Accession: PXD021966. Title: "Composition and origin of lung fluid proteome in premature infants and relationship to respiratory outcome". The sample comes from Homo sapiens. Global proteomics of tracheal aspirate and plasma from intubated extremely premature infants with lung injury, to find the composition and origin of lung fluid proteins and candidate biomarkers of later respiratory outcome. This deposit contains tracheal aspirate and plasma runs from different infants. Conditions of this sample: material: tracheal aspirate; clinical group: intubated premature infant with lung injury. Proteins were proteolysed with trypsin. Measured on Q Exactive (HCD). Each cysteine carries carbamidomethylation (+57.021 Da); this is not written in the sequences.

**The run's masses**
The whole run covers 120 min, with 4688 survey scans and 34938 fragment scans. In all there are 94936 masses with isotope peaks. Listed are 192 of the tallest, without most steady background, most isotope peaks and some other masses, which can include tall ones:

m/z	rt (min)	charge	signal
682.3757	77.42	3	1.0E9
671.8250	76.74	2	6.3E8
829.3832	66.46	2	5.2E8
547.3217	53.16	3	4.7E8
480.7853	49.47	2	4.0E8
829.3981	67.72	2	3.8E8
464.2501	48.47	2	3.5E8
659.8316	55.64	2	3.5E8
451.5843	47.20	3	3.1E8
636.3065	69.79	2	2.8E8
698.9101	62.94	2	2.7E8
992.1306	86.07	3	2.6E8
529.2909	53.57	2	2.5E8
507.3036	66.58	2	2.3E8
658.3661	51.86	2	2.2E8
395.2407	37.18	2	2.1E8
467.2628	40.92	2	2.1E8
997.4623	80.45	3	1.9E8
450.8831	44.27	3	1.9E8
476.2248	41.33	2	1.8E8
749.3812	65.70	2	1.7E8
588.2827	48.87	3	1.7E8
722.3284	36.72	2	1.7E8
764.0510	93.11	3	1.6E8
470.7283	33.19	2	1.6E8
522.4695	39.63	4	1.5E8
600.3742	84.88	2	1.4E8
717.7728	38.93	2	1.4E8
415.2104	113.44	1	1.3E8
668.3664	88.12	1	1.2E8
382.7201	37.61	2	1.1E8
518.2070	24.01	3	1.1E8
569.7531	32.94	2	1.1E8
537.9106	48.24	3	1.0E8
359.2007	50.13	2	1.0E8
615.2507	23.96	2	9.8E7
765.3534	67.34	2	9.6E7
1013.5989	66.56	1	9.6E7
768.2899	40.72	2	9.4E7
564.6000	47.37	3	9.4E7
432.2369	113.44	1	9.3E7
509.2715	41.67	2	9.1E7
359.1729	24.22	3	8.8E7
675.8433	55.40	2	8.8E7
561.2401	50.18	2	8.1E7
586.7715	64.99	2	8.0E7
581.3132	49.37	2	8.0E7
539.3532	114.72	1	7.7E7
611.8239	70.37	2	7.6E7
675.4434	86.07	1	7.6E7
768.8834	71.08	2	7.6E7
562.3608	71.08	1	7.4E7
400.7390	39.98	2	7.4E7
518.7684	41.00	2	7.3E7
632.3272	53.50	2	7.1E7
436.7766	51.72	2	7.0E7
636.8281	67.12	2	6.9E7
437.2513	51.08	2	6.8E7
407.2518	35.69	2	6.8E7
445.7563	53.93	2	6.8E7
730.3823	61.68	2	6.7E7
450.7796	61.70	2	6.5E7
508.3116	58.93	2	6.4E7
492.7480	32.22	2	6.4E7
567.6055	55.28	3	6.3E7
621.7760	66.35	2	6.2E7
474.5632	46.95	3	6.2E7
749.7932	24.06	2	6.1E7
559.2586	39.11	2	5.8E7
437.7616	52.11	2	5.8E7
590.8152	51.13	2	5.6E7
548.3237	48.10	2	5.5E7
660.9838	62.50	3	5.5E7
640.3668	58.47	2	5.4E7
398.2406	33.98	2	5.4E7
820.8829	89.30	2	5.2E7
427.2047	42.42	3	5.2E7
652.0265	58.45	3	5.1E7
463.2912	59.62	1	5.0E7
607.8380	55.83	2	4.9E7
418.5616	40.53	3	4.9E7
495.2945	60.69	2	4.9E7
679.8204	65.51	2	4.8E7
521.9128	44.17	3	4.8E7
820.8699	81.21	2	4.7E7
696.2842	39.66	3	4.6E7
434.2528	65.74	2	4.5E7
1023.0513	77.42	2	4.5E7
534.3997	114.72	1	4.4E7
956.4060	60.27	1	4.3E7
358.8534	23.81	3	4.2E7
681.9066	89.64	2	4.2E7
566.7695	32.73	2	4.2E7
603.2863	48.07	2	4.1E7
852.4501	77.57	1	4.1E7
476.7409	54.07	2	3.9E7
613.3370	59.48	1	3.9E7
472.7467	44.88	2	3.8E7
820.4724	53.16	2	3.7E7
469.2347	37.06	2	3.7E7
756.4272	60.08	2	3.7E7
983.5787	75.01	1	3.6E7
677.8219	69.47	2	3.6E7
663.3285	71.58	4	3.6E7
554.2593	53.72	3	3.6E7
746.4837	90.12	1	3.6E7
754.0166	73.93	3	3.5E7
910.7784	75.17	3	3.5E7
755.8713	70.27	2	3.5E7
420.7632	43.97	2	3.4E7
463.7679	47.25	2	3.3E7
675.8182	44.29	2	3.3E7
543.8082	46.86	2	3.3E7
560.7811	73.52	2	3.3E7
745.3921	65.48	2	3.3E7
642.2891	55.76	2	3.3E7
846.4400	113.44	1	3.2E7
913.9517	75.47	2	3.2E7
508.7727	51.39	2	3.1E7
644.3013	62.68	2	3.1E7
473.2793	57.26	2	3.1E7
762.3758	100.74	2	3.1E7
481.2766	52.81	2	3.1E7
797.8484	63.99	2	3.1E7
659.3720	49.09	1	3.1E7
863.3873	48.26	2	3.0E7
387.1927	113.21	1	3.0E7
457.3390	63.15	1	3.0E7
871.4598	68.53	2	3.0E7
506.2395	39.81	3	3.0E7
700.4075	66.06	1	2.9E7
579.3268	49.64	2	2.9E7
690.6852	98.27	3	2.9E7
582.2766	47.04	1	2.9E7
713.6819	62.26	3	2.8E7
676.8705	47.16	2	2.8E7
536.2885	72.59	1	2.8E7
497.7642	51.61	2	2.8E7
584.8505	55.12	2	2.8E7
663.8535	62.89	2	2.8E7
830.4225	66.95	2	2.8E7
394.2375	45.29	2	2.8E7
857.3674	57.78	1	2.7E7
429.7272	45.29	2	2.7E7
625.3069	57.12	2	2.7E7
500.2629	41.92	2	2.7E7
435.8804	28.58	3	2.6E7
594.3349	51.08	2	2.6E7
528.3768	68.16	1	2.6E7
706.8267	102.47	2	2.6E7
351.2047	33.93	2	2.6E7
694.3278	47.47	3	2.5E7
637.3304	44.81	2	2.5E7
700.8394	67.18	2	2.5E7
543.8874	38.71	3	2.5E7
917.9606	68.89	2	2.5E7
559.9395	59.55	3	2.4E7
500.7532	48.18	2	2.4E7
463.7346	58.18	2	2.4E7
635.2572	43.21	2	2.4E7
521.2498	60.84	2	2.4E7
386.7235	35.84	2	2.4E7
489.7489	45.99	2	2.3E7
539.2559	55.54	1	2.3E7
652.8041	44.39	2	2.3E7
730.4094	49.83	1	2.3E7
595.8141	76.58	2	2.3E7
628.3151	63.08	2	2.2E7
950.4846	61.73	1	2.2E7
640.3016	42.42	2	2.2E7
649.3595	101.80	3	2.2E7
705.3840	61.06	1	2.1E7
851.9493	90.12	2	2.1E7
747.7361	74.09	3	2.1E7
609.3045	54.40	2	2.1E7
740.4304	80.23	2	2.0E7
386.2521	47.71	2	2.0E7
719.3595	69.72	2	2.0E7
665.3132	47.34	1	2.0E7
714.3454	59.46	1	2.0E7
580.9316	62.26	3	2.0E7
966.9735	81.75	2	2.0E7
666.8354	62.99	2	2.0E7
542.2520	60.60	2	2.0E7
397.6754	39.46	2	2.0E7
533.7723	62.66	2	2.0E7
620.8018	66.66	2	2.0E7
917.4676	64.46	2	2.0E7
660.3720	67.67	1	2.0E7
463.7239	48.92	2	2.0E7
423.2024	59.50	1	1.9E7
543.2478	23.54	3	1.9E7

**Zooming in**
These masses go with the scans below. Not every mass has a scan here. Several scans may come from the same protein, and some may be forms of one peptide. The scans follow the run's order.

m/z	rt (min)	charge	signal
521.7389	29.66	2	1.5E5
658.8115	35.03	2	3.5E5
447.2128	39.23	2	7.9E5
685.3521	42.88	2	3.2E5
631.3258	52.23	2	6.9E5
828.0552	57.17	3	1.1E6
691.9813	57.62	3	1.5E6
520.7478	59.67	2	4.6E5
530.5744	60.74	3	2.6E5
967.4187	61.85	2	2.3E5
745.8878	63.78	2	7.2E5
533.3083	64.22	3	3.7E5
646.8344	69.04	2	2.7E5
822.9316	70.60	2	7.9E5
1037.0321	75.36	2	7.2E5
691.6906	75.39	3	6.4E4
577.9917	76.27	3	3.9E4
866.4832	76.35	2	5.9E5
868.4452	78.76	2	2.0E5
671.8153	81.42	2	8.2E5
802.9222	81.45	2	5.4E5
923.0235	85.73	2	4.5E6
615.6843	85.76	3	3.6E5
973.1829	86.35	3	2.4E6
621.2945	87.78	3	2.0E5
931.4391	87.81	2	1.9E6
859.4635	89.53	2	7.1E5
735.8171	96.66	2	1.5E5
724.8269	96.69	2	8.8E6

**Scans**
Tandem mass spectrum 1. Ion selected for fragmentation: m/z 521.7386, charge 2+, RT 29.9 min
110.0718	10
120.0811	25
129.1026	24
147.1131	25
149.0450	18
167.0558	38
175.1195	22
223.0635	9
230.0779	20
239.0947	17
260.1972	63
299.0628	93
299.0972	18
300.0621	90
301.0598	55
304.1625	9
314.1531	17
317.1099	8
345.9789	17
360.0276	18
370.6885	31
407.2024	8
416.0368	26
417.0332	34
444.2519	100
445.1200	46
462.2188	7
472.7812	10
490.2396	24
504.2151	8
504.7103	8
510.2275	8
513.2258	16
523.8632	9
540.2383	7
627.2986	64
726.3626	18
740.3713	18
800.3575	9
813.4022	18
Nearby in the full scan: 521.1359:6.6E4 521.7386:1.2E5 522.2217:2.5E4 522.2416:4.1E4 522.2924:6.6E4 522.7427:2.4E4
Proposed sequence: DNSVHWER (firm, 99%)
Explained peaks: imm H = 110.0718, y1 = 175.1195, b2 = 230.0779, b3-18 = 299.0972, y2 = 304.1625, y4^2 = 314.1531, b3 = 317.1099, y6^2 = 407.2024, y3 = 490.2396, parent-17^2 = 513.2258, y4 = 627.2986, y5 = 726.3626, y6 = 813.4022

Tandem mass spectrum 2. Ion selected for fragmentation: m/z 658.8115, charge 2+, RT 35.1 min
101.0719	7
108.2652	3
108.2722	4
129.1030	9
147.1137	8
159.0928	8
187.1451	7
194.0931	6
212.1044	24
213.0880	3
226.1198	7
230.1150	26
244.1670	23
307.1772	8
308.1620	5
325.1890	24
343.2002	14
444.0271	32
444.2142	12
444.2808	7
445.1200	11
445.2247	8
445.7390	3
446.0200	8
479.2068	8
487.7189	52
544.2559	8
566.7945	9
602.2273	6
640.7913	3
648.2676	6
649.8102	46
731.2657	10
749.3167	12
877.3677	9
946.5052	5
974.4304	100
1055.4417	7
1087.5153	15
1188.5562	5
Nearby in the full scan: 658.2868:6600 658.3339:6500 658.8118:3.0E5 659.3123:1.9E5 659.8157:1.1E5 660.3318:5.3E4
Proposed sequence: QTLPQTCDEPK (firm, 99%)
Explained peaks: a1 = 101.0719, y1-18 = 129.1030, y1 = 147.1137, b2-18 = 212.1044, b2-17 = 213.0880, internal PQ = 226.1198, b2 = 230.1150, y2 = 244.1670, b3-18 = 325.1890, b3 = 343.2002, y8-17^2 = 479.2068, y8^2 = 487.7189, y9^2 = 544.2559, internal PQTCD = 602.2273, y5 = 648.2676, parent-18^2 = 649.8102, internal PQTCDE = 731.2657, y6 = 749.3167, y8 = 974.4304, y9 = 1087.5153, y10 = 1188.5562

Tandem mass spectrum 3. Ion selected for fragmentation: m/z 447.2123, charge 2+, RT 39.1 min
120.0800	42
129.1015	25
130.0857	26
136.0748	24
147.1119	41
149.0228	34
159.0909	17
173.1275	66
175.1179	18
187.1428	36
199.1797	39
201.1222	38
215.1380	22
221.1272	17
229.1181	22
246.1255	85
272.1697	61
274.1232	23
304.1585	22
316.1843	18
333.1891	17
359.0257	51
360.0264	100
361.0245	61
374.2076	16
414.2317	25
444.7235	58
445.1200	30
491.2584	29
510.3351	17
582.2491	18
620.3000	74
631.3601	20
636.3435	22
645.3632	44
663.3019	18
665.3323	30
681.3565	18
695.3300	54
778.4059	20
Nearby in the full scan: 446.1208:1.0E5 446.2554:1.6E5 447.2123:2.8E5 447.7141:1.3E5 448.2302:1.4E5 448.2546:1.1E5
Proposed sequence: CLESAWK (good, 95%)
Explained peaks: y1-18 = 129.1015, y1-17 = 130.0857, y1 = 147.1119, imm W = 159.0909, a2 = 246.1255, b2 = 274.1232, y2 = 333.1891, y4 = 491.2584, y5 = 620.3000

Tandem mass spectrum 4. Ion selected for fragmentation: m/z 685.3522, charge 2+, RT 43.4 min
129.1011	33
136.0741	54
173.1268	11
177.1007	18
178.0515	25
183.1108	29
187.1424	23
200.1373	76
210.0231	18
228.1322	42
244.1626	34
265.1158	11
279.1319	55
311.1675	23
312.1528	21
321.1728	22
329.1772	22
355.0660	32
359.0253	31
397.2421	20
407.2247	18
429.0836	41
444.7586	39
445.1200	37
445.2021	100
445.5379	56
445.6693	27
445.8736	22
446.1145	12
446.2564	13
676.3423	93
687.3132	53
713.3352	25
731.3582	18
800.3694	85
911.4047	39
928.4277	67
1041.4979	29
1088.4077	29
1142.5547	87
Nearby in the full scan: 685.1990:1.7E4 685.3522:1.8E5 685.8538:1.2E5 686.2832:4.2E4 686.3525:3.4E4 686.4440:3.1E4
Proposed sequence: QVTIQSSGTFSSK (firm, 99%)
Explained peaks: y1-18 = 129.1011, a2 = 200.1373, b2 = 228.1322, b3-18 = 311.1675, b3-17 = 312.1528, y3 = 321.1728, b3 = 329.1772, parent-18^2 = 676.3423, y7 = 713.3352, y8 = 800.3694, y9-17 = 911.4047, y9 = 928.4277, y10 = 1041.4979, y11 = 1142.5547

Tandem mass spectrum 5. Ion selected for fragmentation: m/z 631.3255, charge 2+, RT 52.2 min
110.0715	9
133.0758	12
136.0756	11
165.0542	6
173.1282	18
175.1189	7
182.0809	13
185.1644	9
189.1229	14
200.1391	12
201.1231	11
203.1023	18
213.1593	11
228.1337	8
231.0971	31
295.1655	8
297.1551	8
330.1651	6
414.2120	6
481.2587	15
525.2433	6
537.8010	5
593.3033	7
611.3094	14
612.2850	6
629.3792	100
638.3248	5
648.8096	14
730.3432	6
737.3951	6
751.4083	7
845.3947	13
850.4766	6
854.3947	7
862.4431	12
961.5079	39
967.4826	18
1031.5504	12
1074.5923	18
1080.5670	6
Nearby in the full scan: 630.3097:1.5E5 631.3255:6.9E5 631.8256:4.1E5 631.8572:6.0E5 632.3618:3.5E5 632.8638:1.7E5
Proposed sequence: TEVSSNHVLIY (firm, 99%)
Explained peaks: imm H = 110.0715, imm Y = 136.0756, y1 = 182.0809, a2 = 203.1023, b2 = 231.0971, y2 = 295.1655, b3 = 330.1651, b8 = 854.3947, b9 = 967.4826, y9 = 1031.5504, b10 = 1080.5670

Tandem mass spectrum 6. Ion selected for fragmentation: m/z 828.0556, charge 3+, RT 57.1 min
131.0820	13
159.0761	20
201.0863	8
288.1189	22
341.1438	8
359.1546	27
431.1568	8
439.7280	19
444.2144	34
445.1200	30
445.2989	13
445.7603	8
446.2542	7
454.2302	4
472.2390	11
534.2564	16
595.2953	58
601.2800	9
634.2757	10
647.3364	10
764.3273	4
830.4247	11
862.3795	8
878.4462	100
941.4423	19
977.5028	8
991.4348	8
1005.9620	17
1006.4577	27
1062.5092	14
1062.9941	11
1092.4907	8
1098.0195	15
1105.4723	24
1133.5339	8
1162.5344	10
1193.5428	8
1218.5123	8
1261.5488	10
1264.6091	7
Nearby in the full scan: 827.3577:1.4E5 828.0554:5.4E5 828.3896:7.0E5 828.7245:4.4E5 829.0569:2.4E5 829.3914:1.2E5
Proposed sequence: SAEALESQELCGTEVPSVPEHGR (good, 90%)
Explained peaks: a2 = 131.0820, b2 = 159.0761, internal AE = 201.0863, b3 = 288.1189, b4-18 = 341.1438, b4 = 359.1546, y8^2 = 439.7280, b5-18 = 454.2302, b5 = 472.2390, y5 = 595.2953, b6 = 601.2800, y8 = 878.4462, y17^2 = 941.4423, y9 = 977.5028, y18^2 = 1005.9620, y18^2 iso1 = 1006.4577, y19^2 = 1062.5092, y20^2 = 1098.0195, y21^2 = 1162.5344, b11 = 1218.5123, y12 = 1264.6091

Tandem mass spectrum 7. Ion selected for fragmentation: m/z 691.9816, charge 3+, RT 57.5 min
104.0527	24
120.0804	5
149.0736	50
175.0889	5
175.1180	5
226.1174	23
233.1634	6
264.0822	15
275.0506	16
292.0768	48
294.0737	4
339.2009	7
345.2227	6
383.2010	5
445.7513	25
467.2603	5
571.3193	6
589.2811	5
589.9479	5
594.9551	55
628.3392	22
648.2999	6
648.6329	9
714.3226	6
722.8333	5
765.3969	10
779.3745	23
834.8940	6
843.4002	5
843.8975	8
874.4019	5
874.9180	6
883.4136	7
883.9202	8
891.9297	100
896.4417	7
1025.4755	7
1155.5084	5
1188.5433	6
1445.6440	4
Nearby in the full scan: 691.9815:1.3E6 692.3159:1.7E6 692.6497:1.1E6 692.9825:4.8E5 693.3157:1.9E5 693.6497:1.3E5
Proposed sequence: MCPQLQQYEMHGPEGLR (firm, 99%)
Explained peaks: imm M = 104.0527, y1 = 175.1180, internal PQ = 226.1174, a2 = 264.0822, b2 = 292.0768, internal PQL = 339.2009, y3 = 345.2227, y7^2 = 383.2010, internal PQLQ = 467.2603, y5 = 571.3193, y15^3 = 594.9551, y6 = 628.3392, y16^3 = 648.2999, y16^3 iso1 = 648.6329, y12-17^2 = 714.3226, y12^2 = 722.8333, y7 = 765.3969, y13^2 = 779.3745, y14-17^2 = 834.8940, y14^2 = 843.4002, y14^2 iso1 = 843.8975, y15-17^2 = 883.4136, y15-17^2 iso1 = 883.9202, y15^2 = 891.9297, y8 = 896.4417, y9 = 1025.4755, y10 = 1188.5433

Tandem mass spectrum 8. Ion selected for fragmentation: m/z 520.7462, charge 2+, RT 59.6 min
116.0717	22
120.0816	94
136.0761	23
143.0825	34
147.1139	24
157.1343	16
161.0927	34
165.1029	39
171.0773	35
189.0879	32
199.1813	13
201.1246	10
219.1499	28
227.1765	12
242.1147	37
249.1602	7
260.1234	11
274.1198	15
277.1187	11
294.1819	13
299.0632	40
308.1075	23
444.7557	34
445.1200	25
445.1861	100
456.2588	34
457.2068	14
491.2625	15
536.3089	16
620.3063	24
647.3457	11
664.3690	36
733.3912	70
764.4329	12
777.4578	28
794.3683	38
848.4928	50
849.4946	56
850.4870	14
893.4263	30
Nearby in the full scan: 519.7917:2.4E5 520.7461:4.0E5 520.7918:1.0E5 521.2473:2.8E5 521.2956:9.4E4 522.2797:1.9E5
Compared with scan 3, the neutral mass is about 147.07 Da heavier. Recurring here: that scan's y1, y4 and y5.
Proposed sequence: FCLESAWK (firm, 99%)
Explained peaks: imm F = 120.0816, y1 = 147.1139, b2 = 308.1075, y4 = 491.2625, y5 = 620.3063, y6 = 733.3912, y7 = 893.4263

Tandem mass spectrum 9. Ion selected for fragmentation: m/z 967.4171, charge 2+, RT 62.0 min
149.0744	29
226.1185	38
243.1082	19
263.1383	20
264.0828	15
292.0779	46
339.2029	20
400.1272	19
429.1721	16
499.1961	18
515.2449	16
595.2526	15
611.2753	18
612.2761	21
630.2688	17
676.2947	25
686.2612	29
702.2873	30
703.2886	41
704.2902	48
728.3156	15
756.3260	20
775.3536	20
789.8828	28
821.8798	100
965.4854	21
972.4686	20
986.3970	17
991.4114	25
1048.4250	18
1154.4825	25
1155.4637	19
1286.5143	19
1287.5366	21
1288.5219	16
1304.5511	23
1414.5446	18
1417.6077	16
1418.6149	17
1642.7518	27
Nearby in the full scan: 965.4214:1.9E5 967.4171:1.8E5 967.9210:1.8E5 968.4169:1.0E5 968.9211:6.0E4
Relative to scan 7, this peptide measures about 140.10 Da lighter. The peaks in common include scan 7's b2. Moved by the same mass, divided by the ion's charge: that scan's y8 to 756.3260 (y7 here), y10 to 1048.4250 (y9 here), y15^2 to 821.8798 (y14^2 here).
Proposed sequence: MCPQLQQYEM[Oxidation]HGPEGL (fair, 65%)
Explained peaks: a2 = 264.0828, b2 = 292.0779, internal PQL = 339.2029, b5 = 630.2688, y7 = 756.3260, y14-64^2 = 789.8828, y14^2 = 821.8798, y9 = 1048.4250, y11-17 = 1287.5366, y11 = 1304.5511, y14 = 1642.7518

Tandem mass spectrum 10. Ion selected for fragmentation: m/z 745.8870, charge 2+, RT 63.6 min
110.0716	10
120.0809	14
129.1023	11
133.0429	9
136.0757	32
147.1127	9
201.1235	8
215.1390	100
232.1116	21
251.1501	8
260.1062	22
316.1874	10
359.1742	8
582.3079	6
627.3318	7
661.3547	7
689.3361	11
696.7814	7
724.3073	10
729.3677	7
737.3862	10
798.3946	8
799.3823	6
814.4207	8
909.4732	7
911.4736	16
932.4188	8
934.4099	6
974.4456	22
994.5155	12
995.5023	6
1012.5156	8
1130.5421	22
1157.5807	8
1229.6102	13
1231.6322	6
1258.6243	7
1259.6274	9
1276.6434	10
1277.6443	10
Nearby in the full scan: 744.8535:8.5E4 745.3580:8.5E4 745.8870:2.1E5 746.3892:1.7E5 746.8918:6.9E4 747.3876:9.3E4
Proposed sequence: HNVYINGITYTPV (firm, 99%)
Explained peaks: imm H = 110.0716, imm Y = 136.0757, y2 = 215.1390, y3 = 316.1874, b5 = 627.3318, parent-17^2 = 737.3862, b7 = 798.3946, b8 = 911.4736, b9-18 = 994.5155, b9-17 = 995.5023, b9 = 1012.5156, b10-18 = 1157.5807, b11-18 = 1258.6243, b11-17 = 1259.6274, b11 = 1276.6434, b11 iso1 = 1277.6443

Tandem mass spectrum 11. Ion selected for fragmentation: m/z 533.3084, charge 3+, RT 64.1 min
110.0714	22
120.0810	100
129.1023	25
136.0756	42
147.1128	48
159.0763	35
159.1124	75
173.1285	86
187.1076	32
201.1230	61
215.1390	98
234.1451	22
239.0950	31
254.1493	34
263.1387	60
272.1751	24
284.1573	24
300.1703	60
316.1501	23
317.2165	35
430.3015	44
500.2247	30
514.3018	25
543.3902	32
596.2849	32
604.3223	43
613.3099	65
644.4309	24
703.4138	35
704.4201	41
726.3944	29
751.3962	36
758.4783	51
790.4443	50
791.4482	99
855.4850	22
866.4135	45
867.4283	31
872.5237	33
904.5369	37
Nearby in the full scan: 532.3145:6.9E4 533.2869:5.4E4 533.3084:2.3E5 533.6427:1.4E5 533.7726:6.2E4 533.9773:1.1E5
Proposed sequence: QAHYILNGGTLLGLK (firm, 99%)
Explained peaks: imm H = 110.0714, y1-18 = 129.1023, imm Y = 136.0756, y1 = 147.1128, y3^2 = 159.1124, y3 = 317.2165, y4 = 430.3015, b4 = 500.2247, y5 = 543.3902, b5-17 = 596.2849, b5 = 613.3099, y6 = 644.4309, b6 = 726.3944, y8 = 758.4783, y9-17 = 855.4850, y9 = 872.5237

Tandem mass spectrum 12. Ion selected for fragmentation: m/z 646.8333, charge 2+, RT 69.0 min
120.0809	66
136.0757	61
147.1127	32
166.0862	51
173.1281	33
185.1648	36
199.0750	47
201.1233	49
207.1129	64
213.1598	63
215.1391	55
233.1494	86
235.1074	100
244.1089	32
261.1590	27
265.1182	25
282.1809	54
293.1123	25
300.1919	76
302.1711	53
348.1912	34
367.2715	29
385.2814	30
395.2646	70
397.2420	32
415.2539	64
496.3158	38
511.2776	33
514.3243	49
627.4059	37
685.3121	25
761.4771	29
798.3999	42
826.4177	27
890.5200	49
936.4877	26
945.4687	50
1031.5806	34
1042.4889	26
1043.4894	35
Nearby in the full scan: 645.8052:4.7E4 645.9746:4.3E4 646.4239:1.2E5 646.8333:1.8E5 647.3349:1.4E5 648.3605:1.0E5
Proposed sequence: AYIFIDEAHIT (firm, 99%)
Explained peaks: imm F = 120.0809, imm Y = 136.0757, a2 = 207.1129, y2-18 = 215.1391, y2 = 233.1494, b2 = 235.1074, b3 = 348.1912, y6 = 685.3121, y7 = 798.3999, y8 = 945.4687, b9-18 = 1042.4889

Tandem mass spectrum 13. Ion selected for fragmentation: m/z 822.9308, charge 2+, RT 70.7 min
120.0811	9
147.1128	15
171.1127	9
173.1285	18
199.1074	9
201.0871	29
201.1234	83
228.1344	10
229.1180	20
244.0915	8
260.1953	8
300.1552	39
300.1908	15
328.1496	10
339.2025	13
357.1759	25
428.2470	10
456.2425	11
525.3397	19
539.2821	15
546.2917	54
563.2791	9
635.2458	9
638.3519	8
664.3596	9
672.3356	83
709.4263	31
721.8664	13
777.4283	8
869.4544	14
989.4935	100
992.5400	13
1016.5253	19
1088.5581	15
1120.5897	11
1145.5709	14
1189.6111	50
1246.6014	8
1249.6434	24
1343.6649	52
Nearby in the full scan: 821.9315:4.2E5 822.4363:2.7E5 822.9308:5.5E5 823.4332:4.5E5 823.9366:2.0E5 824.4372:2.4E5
Proposed sequence: AEVGVTVPDTITEWK (firm, 99%)
Explained peaks: y1 = 147.1128, b2 = 201.0871, b3 = 300.1552, internal VTV = 300.1908, b4 = 357.1759, a5 = 428.2470, b5 = 456.2425, b6-18 = 539.2821, y4 = 563.2791, b7-18 = 638.3519, y8 = 989.4935, y9 = 1088.5581, y10 = 1189.6111

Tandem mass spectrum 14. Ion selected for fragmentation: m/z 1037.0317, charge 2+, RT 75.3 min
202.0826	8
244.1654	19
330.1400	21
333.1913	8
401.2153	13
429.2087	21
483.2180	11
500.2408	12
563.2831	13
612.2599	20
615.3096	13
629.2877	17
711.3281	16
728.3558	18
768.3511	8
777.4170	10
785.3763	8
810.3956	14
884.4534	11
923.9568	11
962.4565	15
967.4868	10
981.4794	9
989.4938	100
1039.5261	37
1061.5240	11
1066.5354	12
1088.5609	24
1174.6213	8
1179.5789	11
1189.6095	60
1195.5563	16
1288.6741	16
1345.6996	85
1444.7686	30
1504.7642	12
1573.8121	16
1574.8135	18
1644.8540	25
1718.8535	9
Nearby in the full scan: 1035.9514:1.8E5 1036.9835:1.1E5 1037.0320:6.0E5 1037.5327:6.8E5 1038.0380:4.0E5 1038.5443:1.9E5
Compared with scan 13, the neutral mass is about 428.20 Da heavier. The peaks in common include scan 13's y4, y8, y9 and y10. Shifted by that mass: that scan's b2 to 629.2877 (b7 here), b3 to 728.3558 (b8 here), b4 to 785.3763 (b9 here), b5 to 884.4534 (b10 here).
Proposed sequence: NSAGVAEVGVTVPDTITEWK (firm, 99%)
Explained peaks: b2 = 202.0826, b4 = 330.1400, y2 = 333.1913, a5 = 401.2153, b5 = 429.2087, b6-17 = 483.2180, b6 = 500.2408, y4 = 563.2831, b7-17 = 612.2599, b7 = 629.2877, b8-17 = 711.3281, b8 = 728.3558, b9-17 = 768.3511, y6 = 777.4170, b9 = 785.3763, b10 = 884.4534, b11-18 = 967.4868, y8 = 989.4938, y9 = 1088.5609, y10 = 1189.6095, y11 = 1288.6741, y12 = 1345.6996, y13 = 1444.7686, y14 = 1573.8121, y14 iso1 = 1574.8135, y15 = 1644.8540

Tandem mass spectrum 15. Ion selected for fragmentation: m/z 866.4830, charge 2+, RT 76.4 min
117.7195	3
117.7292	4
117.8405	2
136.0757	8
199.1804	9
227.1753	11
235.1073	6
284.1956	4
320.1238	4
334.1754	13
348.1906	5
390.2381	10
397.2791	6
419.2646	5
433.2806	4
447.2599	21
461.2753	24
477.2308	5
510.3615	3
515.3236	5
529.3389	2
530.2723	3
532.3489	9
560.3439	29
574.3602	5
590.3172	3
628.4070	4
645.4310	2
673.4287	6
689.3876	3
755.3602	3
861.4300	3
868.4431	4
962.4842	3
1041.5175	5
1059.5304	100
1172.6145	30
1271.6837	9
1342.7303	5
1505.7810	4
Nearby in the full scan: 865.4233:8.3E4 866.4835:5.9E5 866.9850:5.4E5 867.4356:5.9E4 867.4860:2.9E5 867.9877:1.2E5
Proposed sequence: LIYAVLPTGDVIGDSAK (firm, 99%)
Explained peaks: imm Y = 136.0757, a2 = 199.1804, b2 = 227.1753, internal YA = 235.1073, internal AVL = 284.1956, internal YAV = 334.1754, internal IYA = 348.1906, b3 = 390.2381, a4 = 433.2806, internal IYAV = 447.2599, b4 = 461.2753, y5 = 477.2308, y11^2 = 530.2723, a5 = 532.3489, b5 = 560.3439, y6 = 590.3172, a6 = 645.4310, b6 = 673.4287, y7 = 689.3876, y9 = 861.4300, y10 = 962.4842, y11-18 = 1041.5175, y11 = 1059.5304, y12 = 1172.6145, y13 = 1271.6837, y14 = 1342.7303, y15 = 1505.7810

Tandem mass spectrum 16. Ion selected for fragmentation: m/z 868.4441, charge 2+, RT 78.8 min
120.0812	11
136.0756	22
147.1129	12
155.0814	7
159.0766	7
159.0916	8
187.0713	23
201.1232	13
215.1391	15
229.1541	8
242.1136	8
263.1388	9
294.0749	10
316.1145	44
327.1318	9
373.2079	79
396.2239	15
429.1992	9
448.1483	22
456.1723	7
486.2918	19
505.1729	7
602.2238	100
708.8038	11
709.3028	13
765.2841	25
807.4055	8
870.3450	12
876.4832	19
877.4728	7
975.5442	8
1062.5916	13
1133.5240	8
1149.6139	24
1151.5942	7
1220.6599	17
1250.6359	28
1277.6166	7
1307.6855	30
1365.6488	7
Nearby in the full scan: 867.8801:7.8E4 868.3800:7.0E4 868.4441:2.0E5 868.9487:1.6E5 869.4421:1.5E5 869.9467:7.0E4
Proposed sequence: DAELSASSVYNLLPEK (firm, 99%)
Explained peaks: imm Y = 136.0756, y1 = 147.1129, a2 = 159.0766, b2 = 187.0713, internal LS = 201.1232, internal VY = 263.1388, b3 = 316.1145, y3 = 373.2079, b4 = 429.1992, y4 = 486.2918, y7 = 876.4832, y8 = 975.5442, y9 = 1062.5916, y10 = 1149.6139, y11 = 1220.6599, y12 = 1307.6855

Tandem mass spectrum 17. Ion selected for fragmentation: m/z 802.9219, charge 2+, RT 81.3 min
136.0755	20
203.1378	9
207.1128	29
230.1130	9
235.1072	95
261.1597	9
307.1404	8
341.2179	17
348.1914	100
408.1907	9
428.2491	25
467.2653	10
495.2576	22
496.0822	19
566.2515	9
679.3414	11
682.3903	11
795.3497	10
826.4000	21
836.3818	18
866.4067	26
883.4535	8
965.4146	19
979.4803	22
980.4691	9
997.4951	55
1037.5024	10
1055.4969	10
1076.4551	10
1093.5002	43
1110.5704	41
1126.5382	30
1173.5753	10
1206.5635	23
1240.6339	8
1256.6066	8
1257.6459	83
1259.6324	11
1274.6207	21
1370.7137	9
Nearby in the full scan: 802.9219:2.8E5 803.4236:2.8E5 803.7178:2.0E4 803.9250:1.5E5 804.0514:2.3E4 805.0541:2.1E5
Compared with scan 12, the neutral mass is about 312.18 Da heavier. The peaks in common include scan 12's b2 and b3. Moved by the same mass: that scan's y6 to 997.4951 (y9 here), y7 to 1110.5704 (y10 here), y8 to 1257.6459 (y11 here).
Proposed sequence: AYIFIDEAHITQAL (firm, 99%)
Explained peaks: imm Y = 136.0755, y2 = 203.1378, a2 = 207.1128, internal TQ = 230.1130, b2 = 235.1072, internal IF = 261.1597, b3 = 348.1914, a4 = 467.2653, b4 = 495.2576, y6 = 682.3903, y9-18 = 979.4803, y9-17 = 980.4691, y9 = 997.4951, y10 = 1110.5704, b10 = 1173.5753, y11-17 = 1240.6339, b11-18 = 1256.6066, y11 = 1257.6459, b11 = 1274.6207, y12 = 1370.7137

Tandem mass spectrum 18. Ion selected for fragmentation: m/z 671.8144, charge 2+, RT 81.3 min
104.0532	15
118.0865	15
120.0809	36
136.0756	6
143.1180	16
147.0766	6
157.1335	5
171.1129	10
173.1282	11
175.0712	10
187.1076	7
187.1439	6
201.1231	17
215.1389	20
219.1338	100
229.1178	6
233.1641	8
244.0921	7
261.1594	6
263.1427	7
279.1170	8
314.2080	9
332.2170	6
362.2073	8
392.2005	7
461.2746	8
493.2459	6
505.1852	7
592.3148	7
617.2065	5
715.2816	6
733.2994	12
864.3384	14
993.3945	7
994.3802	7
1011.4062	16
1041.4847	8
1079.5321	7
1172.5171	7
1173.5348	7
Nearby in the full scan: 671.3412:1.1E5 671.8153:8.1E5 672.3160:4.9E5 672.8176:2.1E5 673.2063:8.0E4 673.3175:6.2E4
Proposed sequence: SSSNEEVMFLTV (firm, 99%)
Explained peaks: imm M = 104.0532, y1 = 118.0865, imm F = 120.0809, a2 = 147.0766, b2 = 175.0712, internal LT-28 = 187.1439, y2-18 = 201.1231, internal LT = 215.1389, y2 = 219.1338, internal EV = 229.1178, internal FL-28 = 233.1641, b3-18 = 244.0921, internal FL = 261.1594, internal MF = 279.1170, y3-18 = 314.2080, y3 = 332.2170, internal FLT = 362.2073, internal MFL = 392.2005, y4-18 = 461.2746, internal MFLT = 493.2459, b5 = 505.1852, y5-18 = 592.3148, b6-17 = 617.2065, b7-18 = 715.2816, b7 = 733.2994, b8 = 864.3384, b9-18 = 993.3945, b9-17 = 994.3802, b9 = 1011.4062

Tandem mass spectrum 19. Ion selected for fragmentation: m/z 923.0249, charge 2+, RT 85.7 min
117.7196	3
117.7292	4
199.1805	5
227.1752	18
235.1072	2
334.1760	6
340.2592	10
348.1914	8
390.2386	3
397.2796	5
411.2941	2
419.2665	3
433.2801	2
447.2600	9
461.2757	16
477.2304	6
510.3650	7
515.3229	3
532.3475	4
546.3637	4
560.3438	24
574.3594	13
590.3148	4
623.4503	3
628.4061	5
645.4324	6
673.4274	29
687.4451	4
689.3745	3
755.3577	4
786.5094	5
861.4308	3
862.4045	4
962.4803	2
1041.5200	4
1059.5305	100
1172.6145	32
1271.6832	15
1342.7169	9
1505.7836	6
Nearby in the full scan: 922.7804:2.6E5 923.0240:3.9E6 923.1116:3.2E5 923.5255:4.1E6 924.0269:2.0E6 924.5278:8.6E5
Compared with scan 15, this peptide measures about 113.08 Da heavier. Shared peaks include that scan's y6, y9, y10, y11, y12, y13, y14 and y15. Moved by the same mass: scan 15's b4 to 574.3594 (b5 here), b5 to 673.4274 (b6 here), b6 to 786.5094 (b7 here).
Proposed sequence: LLIYAVLPTGDVIGDSAK (firm, 99%)
Explained peaks: a2 = 199.1805, b2 = 227.1752, internal YA = 235.1072, internal YAV = 334.1760, b3 = 340.2592, internal IYA = 348.1914, internal LIY = 390.2386, internal IYAV = 447.2600, internal LIYA = 461.2757, y5 = 477.2304, a5 = 546.3637, b5 = 574.3594, y6 = 590.3148, a6 = 645.4324, b6 = 673.4274, b7 = 786.5094, y9 = 861.4308, y10 = 962.4803, y11-18 = 1041.5200, y11 = 1059.5305, y12 = 1172.6145, y13 = 1271.6832, y14 = 1342.7169, y15 = 1505.7836

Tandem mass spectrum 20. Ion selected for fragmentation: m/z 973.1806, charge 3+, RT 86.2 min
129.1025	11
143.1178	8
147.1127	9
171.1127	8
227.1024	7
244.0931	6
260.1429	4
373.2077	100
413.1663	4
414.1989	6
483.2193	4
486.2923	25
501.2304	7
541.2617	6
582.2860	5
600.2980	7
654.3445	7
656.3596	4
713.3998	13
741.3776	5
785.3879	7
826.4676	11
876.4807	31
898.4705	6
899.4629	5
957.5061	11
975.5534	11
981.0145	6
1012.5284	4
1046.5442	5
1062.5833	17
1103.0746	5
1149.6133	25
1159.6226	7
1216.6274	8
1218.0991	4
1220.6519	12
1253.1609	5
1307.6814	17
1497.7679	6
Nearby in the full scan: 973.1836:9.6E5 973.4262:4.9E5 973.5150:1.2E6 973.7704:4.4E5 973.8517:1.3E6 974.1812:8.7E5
Compared with scan 16, this peptide measures about 1181.65 Da heavier. Recurring here: scan 16's y3, y4, y7, y8, y9, y10, y11 and y12. Moved by the same mass: that scan's b3 to 1497.7679 (b14 here).
Proposed sequence: AVDQSVLLMKPDAELSASSVYNLLPEK (firm, 99%)
Explained peaks: y1-18 = 129.1025, a2 = 143.1178, y1 = 147.1127, b2 = 171.1127, internal PE = 227.1024, internal DQ = 244.0931, internal MK = 260.1429, y3 = 373.2077, internal PDAE = 413.1663, b4 = 414.1989, b5-18 = 483.2193, y4 = 486.2923, b5 = 501.2304, b6-18 = 582.2860, b6 = 600.2980, y12^2 = 654.3445, b8 = 826.4676, y7 = 876.4807, b9 = 957.5061, y8 = 975.5534, y18^2 = 981.0145, b20-18^2 = 1012.5284, y19^2 = 1046.5442, y9 = 1062.5833, y10 = 1149.6133, y21^2 = 1159.6226, b23^2 = 1216.6274, y11 = 1220.6519, y12 = 1307.6814, b14 = 1497.7679

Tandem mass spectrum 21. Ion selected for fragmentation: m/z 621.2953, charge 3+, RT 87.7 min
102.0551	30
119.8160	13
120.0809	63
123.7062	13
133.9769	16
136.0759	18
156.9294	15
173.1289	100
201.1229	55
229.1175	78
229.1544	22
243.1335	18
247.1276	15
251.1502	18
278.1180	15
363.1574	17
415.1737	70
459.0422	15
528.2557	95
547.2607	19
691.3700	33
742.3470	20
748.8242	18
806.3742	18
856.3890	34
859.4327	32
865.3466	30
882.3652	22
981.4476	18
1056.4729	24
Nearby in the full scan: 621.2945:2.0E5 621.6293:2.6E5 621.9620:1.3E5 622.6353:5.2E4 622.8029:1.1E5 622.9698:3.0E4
Proposed sequence: SLFTDLEAENDVLHCV (good, 90%)
Explained peaks: imm E = 102.0551, imm F = 120.0809, a2 = 173.1289, b2 = 201.1229, internal DL = 229.1175, internal LE = 243.1335, internal LH = 251.1502, y2 = 278.1180, y3 = 415.1737, y4 = 528.2557, y6 = 742.3470, y13-18^2 = 748.8242, b7 = 806.3742, y7 = 856.3890, y9 = 1056.4729

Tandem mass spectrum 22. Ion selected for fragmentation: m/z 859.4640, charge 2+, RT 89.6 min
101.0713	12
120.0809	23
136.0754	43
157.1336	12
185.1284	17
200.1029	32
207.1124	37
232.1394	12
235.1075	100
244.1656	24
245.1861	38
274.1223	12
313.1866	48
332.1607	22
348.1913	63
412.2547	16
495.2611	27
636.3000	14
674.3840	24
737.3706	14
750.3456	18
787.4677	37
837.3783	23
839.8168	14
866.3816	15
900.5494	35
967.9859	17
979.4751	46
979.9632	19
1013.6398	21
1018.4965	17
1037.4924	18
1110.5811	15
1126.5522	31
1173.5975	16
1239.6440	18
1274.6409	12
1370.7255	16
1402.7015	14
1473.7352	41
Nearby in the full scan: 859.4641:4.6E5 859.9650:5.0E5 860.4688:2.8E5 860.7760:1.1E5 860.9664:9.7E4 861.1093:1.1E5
Relative to scan 17, the neutral mass is about 113.08 Da heavier. The peaks in common include scan 17's b2, b3, b4, b10 and b11. Shifted by that mass: that scan's y9 to 1110.5811 (y10 here), y11 to 1370.7255 (y12 here).
Proposed sequence: AYIFIDEAHITQALI (firm, 99%)
Explained peaks: imm Q = 101.0713, imm F = 120.0809, imm Y = 136.0754, internal AL-28 = 157.1336, internal AL = 185.1284, internal QA = 200.1029, a2 = 207.1124, b2 = 235.1075, y2 = 245.1861, internal QAL = 313.1866, b3 = 348.1913, b4 = 495.2611, b13^2 = 737.3706, y10 = 1110.5811, b10 = 1173.5975, b11 = 1274.6409, y12 = 1370.7255, b12 = 1402.7015, b13 = 1473.7352

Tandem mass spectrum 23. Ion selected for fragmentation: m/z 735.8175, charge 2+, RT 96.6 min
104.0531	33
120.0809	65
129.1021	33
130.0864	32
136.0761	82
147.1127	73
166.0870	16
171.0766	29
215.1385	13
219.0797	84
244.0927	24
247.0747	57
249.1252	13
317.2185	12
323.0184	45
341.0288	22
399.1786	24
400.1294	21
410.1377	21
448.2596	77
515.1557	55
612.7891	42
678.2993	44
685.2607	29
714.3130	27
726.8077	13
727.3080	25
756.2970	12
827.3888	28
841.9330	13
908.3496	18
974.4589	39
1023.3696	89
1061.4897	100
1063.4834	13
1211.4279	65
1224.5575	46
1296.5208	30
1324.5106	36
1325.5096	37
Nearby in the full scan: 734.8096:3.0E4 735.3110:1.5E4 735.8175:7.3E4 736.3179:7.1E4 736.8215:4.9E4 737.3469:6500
Proposed sequence: DMYSFLEDMGLK, carrying a sodium ion in place of a proton (+21.982 Da) at an undetermined site (good, 90%)
Explained peaks: imm M = 104.0531, imm F = 120.0809, y1-18 = 129.1021, y1-17 = 130.0864, imm Y = 136.0761, y1 = 147.1127, a2 = 219.0797, b2 = 247.0747, y3 = 317.2185, b3 = 410.1377, y4 = 448.2596, y10^2 = 612.7891, y11^2 = 678.2993, y6 = 714.3130, parent-18^2 = 726.8077, parent-17^2 = 727.3080, y7 = 827.3888, b7 = 908.3496, y8 = 974.4589, b8 = 1023.3696, y9 = 1061.4897, b10 = 1211.4279, y10 = 1224.5575, a11 = 1296.5208, b11 = 1324.5106, b11 iso1 = 1325.5096

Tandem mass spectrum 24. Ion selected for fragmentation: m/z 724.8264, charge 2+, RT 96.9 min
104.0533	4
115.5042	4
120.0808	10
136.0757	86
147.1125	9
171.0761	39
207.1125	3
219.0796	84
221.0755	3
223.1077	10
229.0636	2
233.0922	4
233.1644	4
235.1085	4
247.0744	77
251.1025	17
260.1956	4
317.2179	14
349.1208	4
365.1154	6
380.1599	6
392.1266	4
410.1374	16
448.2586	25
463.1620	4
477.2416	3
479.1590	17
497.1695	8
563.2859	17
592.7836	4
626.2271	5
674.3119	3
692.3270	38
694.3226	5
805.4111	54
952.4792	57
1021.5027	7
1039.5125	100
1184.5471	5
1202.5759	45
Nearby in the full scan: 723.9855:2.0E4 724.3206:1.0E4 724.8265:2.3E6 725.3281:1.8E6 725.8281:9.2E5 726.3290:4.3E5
Compared with scan 23, the neutral mass is about 21.98 Da lighter. The peaks in common include scan 23's b2, b3, y1, y3 and y4. Moved by the same mass: scan 23's y6 to 692.3270, y7 to 805.4111, y8 to 952.4792, y9 to 1039.5125, y10 to 1202.5759.
Proposed sequence: DMYSFLEDMGLK (firm, 99%)
Explained peaks: imm M = 104.0533, imm F = 120.0808, imm Y = 136.0757, y1 = 147.1125, internal SF-28 = 207.1125, a2 = 219.0796, internal YS-28 = 223.1077, b2-18 = 229.0636, internal YS-18 = 233.0922, internal SF = 235.1085, b2 = 247.0744, internal YS = 251.1025, y2 = 260.1956, y3 = 317.2179, b3-18 = 392.1266, b3 = 410.1374, y4 = 448.2586, b4-18 = 479.1590, b4 = 497.1695, y5 = 563.2859, y10-18^2 = 592.7836, b5-18 = 626.2271, y6-18 = 674.3119, y6 = 692.3270, y7 = 805.4111, y8 = 952.4792, y9-18 = 1021.5027, y9 = 1039.5125, y10 = 1202.5759

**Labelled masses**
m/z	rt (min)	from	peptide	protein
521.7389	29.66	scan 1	DNSVHWER	A2M
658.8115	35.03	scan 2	QTLPQTCDEPK	A2M
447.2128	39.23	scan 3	CLESAWK	A2M
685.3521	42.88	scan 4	QVTIQSSGTFSSK	A2M
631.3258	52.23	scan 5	TEVSSNHVLIY	A2M
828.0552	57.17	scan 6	SAEALESQELCGTEVPSVPEHGR	A2M
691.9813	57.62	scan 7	MCPQLQQYEMHGPEGLR	A2M
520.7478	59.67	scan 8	FCLESAWK	A2M
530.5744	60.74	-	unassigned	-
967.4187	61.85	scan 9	MCPQLQQYEM[Oxidation]HGPEGL (uncertain)	A2M, if the peptide is right
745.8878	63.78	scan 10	HNVYINGITYTPV	A2M
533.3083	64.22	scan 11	QAHYILNGGTLLGLK	A2M
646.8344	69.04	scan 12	AYIFIDEAHIT	A2M
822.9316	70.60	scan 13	AEVGVTVPDTITEWK	A2M (or a close relative)
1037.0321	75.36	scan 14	NSAGVAEVGVTVPDTITEWK	A2M
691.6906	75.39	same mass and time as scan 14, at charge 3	NSAGVAEVGVTVPDTITEWK	A2M
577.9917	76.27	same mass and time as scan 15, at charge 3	LIYAVLPTGDVIGDSAK	A2M
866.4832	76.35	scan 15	LIYAVLPTGDVIGDSAK	A2M
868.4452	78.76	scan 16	DAELSASSVYNLLPEK	A2M
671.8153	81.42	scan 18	SSSNEEVMFLTV	A2M
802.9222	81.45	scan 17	AYIFIDEAHITQAL	A2M
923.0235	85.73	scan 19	LLIYAVLPTGDVIGDSAK	A2M
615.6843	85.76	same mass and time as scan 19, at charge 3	LLIYAVLPTGDVIGDSAK	A2M
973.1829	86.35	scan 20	AVDQSVLLMKPDAELSASSVYNLLPEK	A2M
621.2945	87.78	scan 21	SLFTDLEAENDVLHCV	A2M
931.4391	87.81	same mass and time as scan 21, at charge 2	SLFTDLEAENDVLHCV	A2M
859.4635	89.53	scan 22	AYIFIDEAHITQALI	A2M
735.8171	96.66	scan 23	DMYSFLEDMGLK + a sodium ion in place of a proton (+21.982 Da) (site open)	A2M
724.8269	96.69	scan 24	DMYSFLEDMGLK	A2M

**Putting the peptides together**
- Scans 1, 2, 3, 4, 5, 6, 7, 8, 10, 11, 12, 13, 14, 15, 16, 17, 18, 19, 20, 21, 22, 23 and 24: 22 peptides of Alpha-2-macroglobulin (A2M, P01023). These scans cover residues 72-87, 94-105, 477-491, 540-557, 599-625, 646-658, 665-676, 688-704, 747-766, 873-895, 1054-1068, 1126-1133, 1178-1185, 1277-1289, 1346-1356 and 1408-1418 of its 1474 residues. 1 of the peptides could also come from a close relative. Scan 9 may belong here too.